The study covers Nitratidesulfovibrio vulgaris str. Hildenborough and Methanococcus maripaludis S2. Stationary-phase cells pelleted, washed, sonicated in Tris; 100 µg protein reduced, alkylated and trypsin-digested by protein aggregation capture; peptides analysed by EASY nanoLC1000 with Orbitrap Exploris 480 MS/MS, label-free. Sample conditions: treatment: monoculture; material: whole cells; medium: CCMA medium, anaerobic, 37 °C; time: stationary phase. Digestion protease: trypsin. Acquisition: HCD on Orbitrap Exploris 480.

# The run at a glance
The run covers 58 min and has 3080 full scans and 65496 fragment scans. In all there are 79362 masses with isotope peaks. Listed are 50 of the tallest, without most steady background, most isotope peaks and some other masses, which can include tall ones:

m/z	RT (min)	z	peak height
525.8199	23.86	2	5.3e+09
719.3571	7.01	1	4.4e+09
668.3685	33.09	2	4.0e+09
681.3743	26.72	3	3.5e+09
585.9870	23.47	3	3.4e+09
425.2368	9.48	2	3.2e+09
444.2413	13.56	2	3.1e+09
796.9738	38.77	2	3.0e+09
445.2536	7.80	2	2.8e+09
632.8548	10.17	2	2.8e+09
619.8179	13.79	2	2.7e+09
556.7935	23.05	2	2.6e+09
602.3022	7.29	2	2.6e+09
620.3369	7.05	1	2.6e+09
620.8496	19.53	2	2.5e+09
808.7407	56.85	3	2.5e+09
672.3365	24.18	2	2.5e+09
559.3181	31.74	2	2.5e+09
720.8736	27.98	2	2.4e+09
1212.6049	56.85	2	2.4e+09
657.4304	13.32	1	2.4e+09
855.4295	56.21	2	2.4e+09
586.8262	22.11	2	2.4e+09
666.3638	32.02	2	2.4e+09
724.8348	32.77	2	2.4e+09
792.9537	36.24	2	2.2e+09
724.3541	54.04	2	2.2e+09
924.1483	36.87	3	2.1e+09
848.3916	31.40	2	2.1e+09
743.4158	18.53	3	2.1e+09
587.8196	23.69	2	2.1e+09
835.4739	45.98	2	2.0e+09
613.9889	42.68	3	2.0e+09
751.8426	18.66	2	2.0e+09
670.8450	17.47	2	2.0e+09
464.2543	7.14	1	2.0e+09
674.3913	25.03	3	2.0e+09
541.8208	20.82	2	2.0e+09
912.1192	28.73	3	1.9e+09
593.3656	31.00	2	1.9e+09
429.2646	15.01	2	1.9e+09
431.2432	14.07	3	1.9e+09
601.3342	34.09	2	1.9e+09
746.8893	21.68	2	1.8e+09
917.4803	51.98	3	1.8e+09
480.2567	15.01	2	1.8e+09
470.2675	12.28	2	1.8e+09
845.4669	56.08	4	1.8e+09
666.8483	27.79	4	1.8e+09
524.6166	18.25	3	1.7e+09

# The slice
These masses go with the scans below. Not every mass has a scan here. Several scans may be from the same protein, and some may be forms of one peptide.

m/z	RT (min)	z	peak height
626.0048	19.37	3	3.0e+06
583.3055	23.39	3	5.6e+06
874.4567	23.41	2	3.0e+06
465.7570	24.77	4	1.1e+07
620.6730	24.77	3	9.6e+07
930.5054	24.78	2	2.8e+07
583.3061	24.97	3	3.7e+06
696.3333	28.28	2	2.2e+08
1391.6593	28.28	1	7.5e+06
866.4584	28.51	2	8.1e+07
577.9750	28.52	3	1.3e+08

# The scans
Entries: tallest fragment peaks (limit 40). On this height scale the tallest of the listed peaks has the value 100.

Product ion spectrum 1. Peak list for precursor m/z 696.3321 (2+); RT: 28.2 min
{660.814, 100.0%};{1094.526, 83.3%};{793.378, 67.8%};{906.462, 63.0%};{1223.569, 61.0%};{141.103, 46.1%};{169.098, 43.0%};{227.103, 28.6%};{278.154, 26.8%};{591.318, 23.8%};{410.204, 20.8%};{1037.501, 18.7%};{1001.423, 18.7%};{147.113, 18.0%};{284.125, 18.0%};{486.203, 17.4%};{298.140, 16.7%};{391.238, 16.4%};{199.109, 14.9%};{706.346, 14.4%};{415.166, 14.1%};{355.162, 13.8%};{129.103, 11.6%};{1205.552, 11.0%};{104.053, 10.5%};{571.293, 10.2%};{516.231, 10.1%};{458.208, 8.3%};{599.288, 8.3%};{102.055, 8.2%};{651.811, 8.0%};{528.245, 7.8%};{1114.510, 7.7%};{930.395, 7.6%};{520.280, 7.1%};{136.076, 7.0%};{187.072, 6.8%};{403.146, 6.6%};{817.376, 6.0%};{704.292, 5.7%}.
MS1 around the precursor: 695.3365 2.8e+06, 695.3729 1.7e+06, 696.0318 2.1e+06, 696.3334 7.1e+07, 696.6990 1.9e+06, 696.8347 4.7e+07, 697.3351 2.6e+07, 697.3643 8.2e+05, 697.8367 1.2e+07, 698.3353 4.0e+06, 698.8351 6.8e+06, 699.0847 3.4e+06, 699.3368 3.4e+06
Interpreted peaks: 102.055 is immonium E; 104.053 is immonium M; 129.103 is y1-H2O; 141.103 is a2; 147.113 is y1; 169.098 is b2; 187.072 is internal EG; 199.109 is internal PE-CO; 227.103 is internal PE; 278.154 is y2; 284.125 is internal PEG; 298.140 is b3; 355.162 is b4; 391.238 is y3; 403.146 is internal SDAE; 415.166 is internal PEGM; 458.208 is a5; 486.203 is b5; 520.280 is y4; 571.293 is a6; 591.318 is y5; 599.288 is b6; 651.811 is y12-H2O^2+; 660.814 is y12^2+; 706.346 is y6; 793.378 is y7; 906.462 is y8; 1001.423 is b10; 1037.501 is y9; 1094.526 is y10; 1114.510 is b11; 1205.552 is y11-H2O; 1223.569 is y11
Peptide: APEGMLSDAEIMK
Estimated confidence: almost certain
Protein: Tungsten-containing formylmethanofuran dehydrogenase 2 subunit B (fwdB, Q6LWL8)

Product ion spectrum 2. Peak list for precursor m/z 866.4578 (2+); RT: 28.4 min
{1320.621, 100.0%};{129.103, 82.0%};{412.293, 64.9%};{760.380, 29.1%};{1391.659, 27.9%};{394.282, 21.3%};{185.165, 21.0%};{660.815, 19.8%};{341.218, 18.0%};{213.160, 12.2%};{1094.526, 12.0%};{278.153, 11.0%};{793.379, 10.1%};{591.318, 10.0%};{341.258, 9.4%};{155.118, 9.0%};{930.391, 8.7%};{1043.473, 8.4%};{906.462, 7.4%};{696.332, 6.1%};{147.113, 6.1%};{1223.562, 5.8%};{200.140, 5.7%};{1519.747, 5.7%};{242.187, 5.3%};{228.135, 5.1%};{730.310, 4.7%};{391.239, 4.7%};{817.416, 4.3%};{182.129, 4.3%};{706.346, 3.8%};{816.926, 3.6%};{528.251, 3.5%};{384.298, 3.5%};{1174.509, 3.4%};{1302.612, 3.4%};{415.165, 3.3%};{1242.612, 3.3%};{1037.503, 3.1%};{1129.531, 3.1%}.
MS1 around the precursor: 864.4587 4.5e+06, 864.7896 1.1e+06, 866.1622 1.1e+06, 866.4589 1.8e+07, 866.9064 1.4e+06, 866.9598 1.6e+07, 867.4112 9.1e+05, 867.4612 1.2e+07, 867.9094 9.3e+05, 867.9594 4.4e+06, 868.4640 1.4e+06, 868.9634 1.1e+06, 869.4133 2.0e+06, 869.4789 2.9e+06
Against scan 1, this peptide measures about 340.25 Da heavier. Shared peaks include scan 1's y5, y6, y7, y8, y9, y10, y11 and y12^2+.
Interpreted peaks: 129.103 is y1-H2O; 147.113 is y1; 185.165 is a2; 200.140 is internal KA; 213.160 is b2; 242.187 is internal IK; 278.153 is y2; 341.258 is b3; 384.298 is a4; 391.239 is y3; 394.282 is b4-H2O; 412.293 is b4; 415.165 is internal PEGM; 528.251 is internal PEGML; 591.318 is y5; 660.815 is y12^2+; 696.332 is y13^2+; 706.346 is y6; 760.380 is y14^2+; 793.379 is y7; 816.926 is y15^2+; 906.462 is y8; 1037.503 is y9; 1094.526 is y10; 1223.562 is y11; 1302.612 is y12-H2O; 1320.621 is y12; 1391.659 is y13; 1519.747 is y14
Peptide: VIKAPEGMLSDAEIMK
Estimated confidence: almost certain
Protein: Tungsten-containing formylmethanofuran dehydrogenase 2 subunit B (fwdB, Q6LWL8)

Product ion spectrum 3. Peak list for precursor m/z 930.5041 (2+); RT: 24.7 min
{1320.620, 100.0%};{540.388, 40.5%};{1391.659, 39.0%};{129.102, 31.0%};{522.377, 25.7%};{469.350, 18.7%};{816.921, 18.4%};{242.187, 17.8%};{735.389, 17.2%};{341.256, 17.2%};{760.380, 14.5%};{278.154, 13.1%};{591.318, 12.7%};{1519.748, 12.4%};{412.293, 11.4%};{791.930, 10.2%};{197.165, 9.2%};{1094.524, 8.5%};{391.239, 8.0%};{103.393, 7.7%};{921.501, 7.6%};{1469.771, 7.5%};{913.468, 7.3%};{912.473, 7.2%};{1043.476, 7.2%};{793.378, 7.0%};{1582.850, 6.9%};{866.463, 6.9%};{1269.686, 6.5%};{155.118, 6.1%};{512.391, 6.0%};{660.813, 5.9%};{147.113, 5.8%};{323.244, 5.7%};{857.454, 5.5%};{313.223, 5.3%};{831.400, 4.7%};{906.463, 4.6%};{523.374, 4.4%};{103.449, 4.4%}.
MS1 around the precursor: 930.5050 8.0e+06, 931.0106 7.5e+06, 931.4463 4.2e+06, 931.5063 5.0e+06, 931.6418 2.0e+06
Compared with scan 2, this peptide measures about 128.09 Da heavier. The peaks in common include that scan's y8, y10, y12, y12^2+, y13, y14, y14^2+ and y15^2+. Shifted by that mass: scan 2's b2 to 341.256 (b3 here), b3 to 469.350 (b4 here), b4 to 540.388 (b5 here).
Interpreted peaks: 129.102 is y1-H2O; 147.113 is y1; 242.187 is internal IK; 278.154 is y2; 313.223 is internal IKA; 323.244 is b3-H2O; 341.256 is b3; 391.239 is y3; 412.293 is internal VIKA; 469.350 is b4; 512.391 is a5; 522.377 is b5-H2O; 540.388 is b5; 591.318 is y5; 660.813 is y12^2+; 735.389 is b14^2+; 760.380 is y14^2+; 791.930 is b15^2+; 793.378 is y7; 816.921 is y15^2+; 857.454 is b16^2+; 866.463 is y16^2+; 906.463 is y8; 921.501 is prec-H2O^2+; 1094.524 is y10; 1269.686 is b12; 1320.620 is y12; 1391.659 is y13; 1469.771 is b14; 1519.748 is y14; 1582.850 is b15
Peptide: KVIKAPEGMLSDAEIMK
Estimated confidence: almost certain
Protein: Tungsten-containing formylmethanofuran dehydrogenase 2 subunit B (fwdB, Q6LWL8)

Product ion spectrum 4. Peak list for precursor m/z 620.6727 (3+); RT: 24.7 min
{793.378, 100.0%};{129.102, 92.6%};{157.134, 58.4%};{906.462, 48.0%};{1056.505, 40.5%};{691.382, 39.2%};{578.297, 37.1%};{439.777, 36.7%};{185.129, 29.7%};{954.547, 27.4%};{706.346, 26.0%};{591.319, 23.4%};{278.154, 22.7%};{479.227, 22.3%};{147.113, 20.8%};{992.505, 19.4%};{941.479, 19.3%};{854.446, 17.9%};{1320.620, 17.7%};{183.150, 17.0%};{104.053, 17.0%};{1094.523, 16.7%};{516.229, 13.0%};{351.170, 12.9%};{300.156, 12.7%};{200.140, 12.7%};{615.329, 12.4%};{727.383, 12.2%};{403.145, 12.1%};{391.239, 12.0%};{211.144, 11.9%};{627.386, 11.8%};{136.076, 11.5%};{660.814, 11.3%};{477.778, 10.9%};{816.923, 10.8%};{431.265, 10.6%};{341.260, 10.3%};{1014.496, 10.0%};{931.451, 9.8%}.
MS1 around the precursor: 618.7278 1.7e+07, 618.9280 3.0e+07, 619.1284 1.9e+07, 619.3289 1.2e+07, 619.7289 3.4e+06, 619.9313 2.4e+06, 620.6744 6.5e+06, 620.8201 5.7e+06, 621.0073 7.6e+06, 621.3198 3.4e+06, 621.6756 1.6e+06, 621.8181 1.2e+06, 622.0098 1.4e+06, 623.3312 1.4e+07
Same neutral mass as scan 3, in a different charge state and at about the same time. Shared peaks include scan 3's y3, y5, y7, y8, y10, y12, y12^2+ and y15^2+.
Interpreted peaks: 104.053 is immonium M; 129.102 is y1-H2O; 147.113 is y1; 200.140 is internal KA; 211.144 is b2-NH3; 278.154 is y2; 391.239 is y3; 403.145 is internal SDAE; 477.778 is b9^2+; 591.319 is y5; 660.814 is y12^2+; 706.346 is y6; 793.378 is y7; 816.923 is y15^2+; 906.462 is y8; 954.547 is b9; 1094.523 is y10; 1320.620 is y12
Peptide: KVIKAPEGMLSDAEIMK
Estimated confidence: almost certain
Protein: Tungsten-containing formylmethanofuran dehydrogenase 2 subunit B (fwdB, Q6LWL8)

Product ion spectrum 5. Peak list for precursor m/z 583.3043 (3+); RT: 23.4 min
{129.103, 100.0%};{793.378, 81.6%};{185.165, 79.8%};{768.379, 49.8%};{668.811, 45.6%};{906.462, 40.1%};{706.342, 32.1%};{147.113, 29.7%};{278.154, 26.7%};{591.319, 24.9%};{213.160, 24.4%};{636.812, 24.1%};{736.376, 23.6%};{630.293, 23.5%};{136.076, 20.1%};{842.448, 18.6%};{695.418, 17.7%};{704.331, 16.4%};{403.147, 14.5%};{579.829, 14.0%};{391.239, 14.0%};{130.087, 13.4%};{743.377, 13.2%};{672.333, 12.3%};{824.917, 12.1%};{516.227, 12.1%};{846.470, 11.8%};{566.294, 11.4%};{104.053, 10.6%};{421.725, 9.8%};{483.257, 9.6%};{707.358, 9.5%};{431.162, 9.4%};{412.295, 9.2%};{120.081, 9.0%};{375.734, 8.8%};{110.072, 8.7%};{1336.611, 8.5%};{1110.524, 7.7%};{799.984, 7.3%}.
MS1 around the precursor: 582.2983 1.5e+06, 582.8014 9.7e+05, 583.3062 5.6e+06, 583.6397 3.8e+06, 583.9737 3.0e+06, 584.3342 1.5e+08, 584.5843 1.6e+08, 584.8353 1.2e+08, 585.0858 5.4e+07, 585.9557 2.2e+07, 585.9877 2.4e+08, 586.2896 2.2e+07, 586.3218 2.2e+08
Compared with scan 2, the neutral mass is about 15.99 Da heavier. Shared peaks include scan 2's b4, y1, y2, y3, y5, y6, y7 and y8. Shifted by that mass, divided by the ion's charge: that scan's y10 to 1110.524, y12 to 1336.611, y12^2+ to 668.811, y13^2+ to 704.331, y14^2+ to 768.379.
Interpreted peaks: 104.053 is immonium M; 129.103 is y1-H2O; 130.087 is y1-NH3; 147.113 is y1; 185.165 is a2; 213.160 is b2; 278.154 is y2; 391.239 is y3; 403.147 is internal SDAE; 412.295 is b4; 421.725 is b8^2+; 431.162 is internal PEGM(+15.99); 591.319 is y5; 636.812 is y12-CH4SO^2+; 668.811 is y12^2+; 672.333 is y13-CH4SO^2+; 695.418 is b7; 704.331 is y13^2+; 706.342 is y6; 736.376 is y14-CH4SO^2+; 768.379 is y14^2+; 793.378 is y7; 824.917 is y15^2+; 842.448 is b8; 906.462 is y8; 1110.524 is y10; 1336.611 is y12
Peptide: VIKAPEGM(+15.99)LSDAEIMK
Estimated confidence: almost certain
Protein: Tungsten-containing formylmethanofuran dehydrogenase 2 subunit B (fwdB, Q6LWL8)

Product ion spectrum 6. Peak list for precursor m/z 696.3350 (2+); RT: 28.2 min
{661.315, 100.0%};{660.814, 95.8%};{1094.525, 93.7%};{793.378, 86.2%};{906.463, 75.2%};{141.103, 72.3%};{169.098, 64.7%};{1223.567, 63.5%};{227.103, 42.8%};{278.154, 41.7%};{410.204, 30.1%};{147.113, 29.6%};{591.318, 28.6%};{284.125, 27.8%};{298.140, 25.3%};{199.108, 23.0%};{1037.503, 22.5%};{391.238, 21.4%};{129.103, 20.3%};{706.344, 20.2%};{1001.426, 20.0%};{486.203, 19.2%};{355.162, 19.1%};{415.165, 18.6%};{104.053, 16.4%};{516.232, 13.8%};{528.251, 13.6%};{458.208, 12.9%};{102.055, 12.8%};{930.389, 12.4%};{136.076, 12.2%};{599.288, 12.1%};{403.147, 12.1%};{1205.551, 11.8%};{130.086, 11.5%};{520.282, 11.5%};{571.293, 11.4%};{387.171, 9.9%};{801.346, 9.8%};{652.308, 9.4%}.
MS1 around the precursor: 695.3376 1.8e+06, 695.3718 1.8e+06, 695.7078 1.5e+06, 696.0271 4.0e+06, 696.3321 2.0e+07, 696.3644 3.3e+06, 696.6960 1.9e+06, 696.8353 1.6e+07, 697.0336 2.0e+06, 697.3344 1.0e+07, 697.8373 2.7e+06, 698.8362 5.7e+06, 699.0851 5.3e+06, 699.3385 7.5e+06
The same precursor as scan 1 and at about the same time. Recurring here: scan 1's y5, y6, y7, y8, y9, y10, y11 and y12^2+.
Interpreted peaks: 102.055 is immonium E; 104.053 is immonium M; 129.103 is y1-H2O; 130.086 is y1-NH3; 141.103 is a2; 147.113 is y1; 169.098 is b2; 199.108 is internal PE-CO; 227.103 is internal PE; 278.154 is y2; 284.125 is internal PEG; 298.140 is b3; 355.162 is b4; 391.238 is y3; 403.147 is internal SDAE; 415.165 is internal PEGM; 458.208 is a5; 486.203 is b5; 520.282 is y4; 528.251 is internal PEGML; 571.293 is a6; 591.318 is y5; 599.288 is b6; 660.814 is y12^2+; 661.315 is y12^2+ isotope; 706.344 is y6; 793.378 is y7; 801.346 is b8; 906.463 is y8; 1001.426 is b10; 1037.503 is y9; 1094.525 is y10; 1205.551 is y11-H2O; 1223.567 is y11
Peptide: APEGMLSDAEIMK
Estimated confidence: almost certain
Protein: Tungsten-containing formylmethanofuran dehydrogenase 2 subunit B (fwdB, Q6LWL8)

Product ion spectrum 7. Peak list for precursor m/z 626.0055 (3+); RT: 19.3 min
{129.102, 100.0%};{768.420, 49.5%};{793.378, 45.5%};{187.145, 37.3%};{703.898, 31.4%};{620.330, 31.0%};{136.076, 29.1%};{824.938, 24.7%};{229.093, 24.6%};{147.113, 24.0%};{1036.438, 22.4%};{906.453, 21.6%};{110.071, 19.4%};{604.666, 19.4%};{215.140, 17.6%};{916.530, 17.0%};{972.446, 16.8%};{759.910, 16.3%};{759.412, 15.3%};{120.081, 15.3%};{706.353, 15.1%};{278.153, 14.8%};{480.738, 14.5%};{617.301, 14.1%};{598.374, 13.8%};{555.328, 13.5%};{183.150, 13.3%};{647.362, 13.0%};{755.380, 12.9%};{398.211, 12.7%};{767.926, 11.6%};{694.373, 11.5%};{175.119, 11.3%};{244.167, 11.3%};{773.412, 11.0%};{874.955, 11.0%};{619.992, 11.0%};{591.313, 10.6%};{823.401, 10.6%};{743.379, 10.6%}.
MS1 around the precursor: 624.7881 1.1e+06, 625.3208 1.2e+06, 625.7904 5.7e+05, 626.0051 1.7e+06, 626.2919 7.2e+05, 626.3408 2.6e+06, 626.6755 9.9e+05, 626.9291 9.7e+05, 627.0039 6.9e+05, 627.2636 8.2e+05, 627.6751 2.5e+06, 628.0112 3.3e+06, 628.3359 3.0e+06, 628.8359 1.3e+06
Interpreted peaks: 129.102 is y1-H2O; 147.113 is y1; 278.153 is y2; 591.313 is y5; 604.666 is prec-CH4SO^3+; 619.992 is prec-H2O^3+; 620.330 is prec-NH3^3+; 706.353 is y6; 743.379 is b14^2+; 793.378 is y7; 906.453 is y8
Peptide: KVIKAPEGM(+15.99)LSDAEIMK
Estimated confidence: less likely
Protein: Tungsten-containing formylmethanofuran dehydrogenase 2 subunit B (fwdB, Q6LWL8), if the peptide is right

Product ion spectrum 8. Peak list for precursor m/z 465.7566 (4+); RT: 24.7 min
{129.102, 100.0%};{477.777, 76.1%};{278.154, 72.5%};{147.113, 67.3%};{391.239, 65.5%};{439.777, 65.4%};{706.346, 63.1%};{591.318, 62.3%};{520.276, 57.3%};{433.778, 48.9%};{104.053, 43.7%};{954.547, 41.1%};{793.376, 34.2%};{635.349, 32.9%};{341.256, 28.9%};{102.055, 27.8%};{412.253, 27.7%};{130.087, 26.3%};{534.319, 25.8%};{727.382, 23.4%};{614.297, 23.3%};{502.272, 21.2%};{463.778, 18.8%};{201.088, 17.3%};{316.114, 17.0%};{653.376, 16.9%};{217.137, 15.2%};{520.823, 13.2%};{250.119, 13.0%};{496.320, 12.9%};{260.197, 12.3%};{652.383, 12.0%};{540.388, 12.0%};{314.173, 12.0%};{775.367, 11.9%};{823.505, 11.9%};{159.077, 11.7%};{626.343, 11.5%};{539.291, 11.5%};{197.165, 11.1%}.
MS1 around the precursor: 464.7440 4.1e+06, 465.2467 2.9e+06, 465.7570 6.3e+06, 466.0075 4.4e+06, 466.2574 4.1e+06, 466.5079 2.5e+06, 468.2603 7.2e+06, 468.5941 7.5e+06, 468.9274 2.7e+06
The same neutral mass as scan 4, at another charge and at about the same time. Recurring here: scan 4's b9, b9^2+, y1, y2, y3, y5, y6 and y7.
Interpreted peaks: 102.055 is immonium E; 104.053 is immonium M; 129.102 is y1-H2O; 130.087 is y1-NH3; 147.113 is y1; 201.088 is internal AE; 278.154 is y2; 314.173 is internal AEI; 316.114 is internal DAE; 341.256 is b3; 391.239 is y3; 412.253 is b8^2+; 477.777 is b9^2+; 502.272 is y4-H2O; 520.276 is y4; 534.319 is b10^2+; 540.388 is b5; 591.318 is y5; 626.343 is b12-H2O^2+; 635.349 is b12^2+; 706.346 is y6; 775.367 is y7-H2O; 793.376 is y7; 823.505 is b8; 954.547 is b9
Peptide: KVIKAPEGMLSDAEIMK
Estimated confidence: almost certain
Protein: Tungsten-containing formylmethanofuran dehydrogenase 2 subunit B (fwdB, Q6LWL8)

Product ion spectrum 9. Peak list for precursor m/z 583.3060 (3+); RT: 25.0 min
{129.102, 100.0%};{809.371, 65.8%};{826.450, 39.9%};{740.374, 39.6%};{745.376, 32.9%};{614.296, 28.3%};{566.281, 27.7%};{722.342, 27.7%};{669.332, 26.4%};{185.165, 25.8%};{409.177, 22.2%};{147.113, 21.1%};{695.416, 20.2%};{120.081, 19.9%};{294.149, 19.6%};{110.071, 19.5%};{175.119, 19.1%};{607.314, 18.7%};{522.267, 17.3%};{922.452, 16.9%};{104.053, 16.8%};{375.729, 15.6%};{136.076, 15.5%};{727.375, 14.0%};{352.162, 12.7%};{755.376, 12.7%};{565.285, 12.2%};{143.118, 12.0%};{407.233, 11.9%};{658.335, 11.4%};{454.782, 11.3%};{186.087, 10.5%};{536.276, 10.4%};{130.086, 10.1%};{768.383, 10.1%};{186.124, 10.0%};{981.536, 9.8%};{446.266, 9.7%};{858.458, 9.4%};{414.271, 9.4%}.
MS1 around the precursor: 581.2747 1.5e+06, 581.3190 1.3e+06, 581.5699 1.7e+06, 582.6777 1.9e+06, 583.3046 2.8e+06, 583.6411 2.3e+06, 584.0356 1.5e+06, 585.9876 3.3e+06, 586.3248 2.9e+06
Same precursor as scan 5, but 2 min later. A modification may sit on another residue here, which would move the fragments between the two sites. Shared peaks include scan 5's b7, y1 and y14^2+.
Interpreted peaks: 104.053 is immonium M; 129.102 is y1-H2O; 130.086 is y1-NH3; 147.113 is y1; 185.165 is a2; 294.149 is y2; 407.233 is y3; 536.276 is y4; 607.314 is y5; 695.416 is b7; 722.342 is y6; 745.376 is y7-CH4SO; 768.383 is y14^2+; 809.371 is y7; 826.450 is b8; 858.458 is y8-CH4SO; 922.452 is y8
Peptide: VIKAPEGMLSDAEIM(+15.99)K
Estimated confidence: almost certain
Protein: Tungsten-containing formylmethanofuran dehydrogenase 2 subunit B (fwdB, Q6LWL8)

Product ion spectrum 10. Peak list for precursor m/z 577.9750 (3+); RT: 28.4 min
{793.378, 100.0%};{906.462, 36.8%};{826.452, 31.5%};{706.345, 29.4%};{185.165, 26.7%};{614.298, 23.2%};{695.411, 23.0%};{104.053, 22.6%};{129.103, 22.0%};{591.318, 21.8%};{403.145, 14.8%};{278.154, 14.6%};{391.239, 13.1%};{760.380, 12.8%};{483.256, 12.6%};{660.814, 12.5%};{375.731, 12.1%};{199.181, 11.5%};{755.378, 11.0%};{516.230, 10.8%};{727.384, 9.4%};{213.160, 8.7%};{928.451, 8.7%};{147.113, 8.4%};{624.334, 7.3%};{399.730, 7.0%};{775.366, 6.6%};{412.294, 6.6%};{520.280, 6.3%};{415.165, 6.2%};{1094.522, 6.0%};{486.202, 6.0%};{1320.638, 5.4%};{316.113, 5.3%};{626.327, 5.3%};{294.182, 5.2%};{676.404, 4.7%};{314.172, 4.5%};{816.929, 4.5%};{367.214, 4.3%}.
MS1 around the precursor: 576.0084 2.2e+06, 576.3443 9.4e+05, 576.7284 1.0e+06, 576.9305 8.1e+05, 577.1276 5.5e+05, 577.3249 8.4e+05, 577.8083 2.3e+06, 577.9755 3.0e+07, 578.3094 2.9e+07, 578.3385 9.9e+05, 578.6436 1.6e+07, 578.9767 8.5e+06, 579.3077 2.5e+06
Same neutral mass as scan 2, in a different charge state and at about the same time. The peaks in common include that scan's y5, y6, y7, y8, y10, y12^2+, y14^2+ and y15^2+.
Interpreted peaks: 104.053 is immonium M; 129.103 is y1-H2O; 147.113 is y1; 185.165 is a2; 213.160 is b2; 278.154 is y2; 314.172 is internal AEI; 316.113 is internal DAE; 391.239 is y3; 403.145 is internal SDAE; 412.294 is b4; 415.165 is internal PEGM; 520.280 is y4; 591.318 is y5; 660.814 is y12^2+; 695.411 is b7; 706.345 is y6; 760.380 is y14^2+; 775.366 is y7-H2O; 793.378 is y7; 816.929 is y15^2+; 826.452 is b8; 906.462 is y8; 1094.522 is y10
Peptide: VIKAPEGMLSDAEIMK
Estimated confidence: almost certain
Protein: Tungsten-containing formylmethanofuran dehydrogenase 2 subunit B (fwdB, Q6LWL8)

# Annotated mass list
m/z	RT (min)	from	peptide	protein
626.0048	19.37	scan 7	KVIKAPEGM(+15.99)LSDAEIMK (only a guess)	fwdB, if the peptide is right
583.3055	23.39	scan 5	VIKAPEGM(+15.99)LSDAEIMK	fwdB
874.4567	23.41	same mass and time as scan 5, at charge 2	VIKAPEGM(+15.99)LSDAEIMK	fwdB
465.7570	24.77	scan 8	KVIKAPEGMLSDAEIMK	fwdB
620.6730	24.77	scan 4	KVIKAPEGMLSDAEIMK	fwdB
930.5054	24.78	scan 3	KVIKAPEGMLSDAEIMK	fwdB
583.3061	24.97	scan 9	VIKAPEGMLSDAEIM(+15.99)K	fwdB
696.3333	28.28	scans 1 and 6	APEGMLSDAEIMK	fwdB
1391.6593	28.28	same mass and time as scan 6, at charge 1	APEGMLSDAEIMK	fwdB
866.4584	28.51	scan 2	VIKAPEGMLSDAEIMK	fwdB
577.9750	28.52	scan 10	VIKAPEGMLSDAEIMK	fwdB

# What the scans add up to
- Scans 1, 2, 3, 4, 5, 6, 8, 9 and 10: 3 peptides of Tungsten-containing formylmethanofuran dehydrogenase 2 subunit B (fwdB, Q6LWL8). These scans cover residues 408-424 of its 434 residues. Scan 7 may belong here too.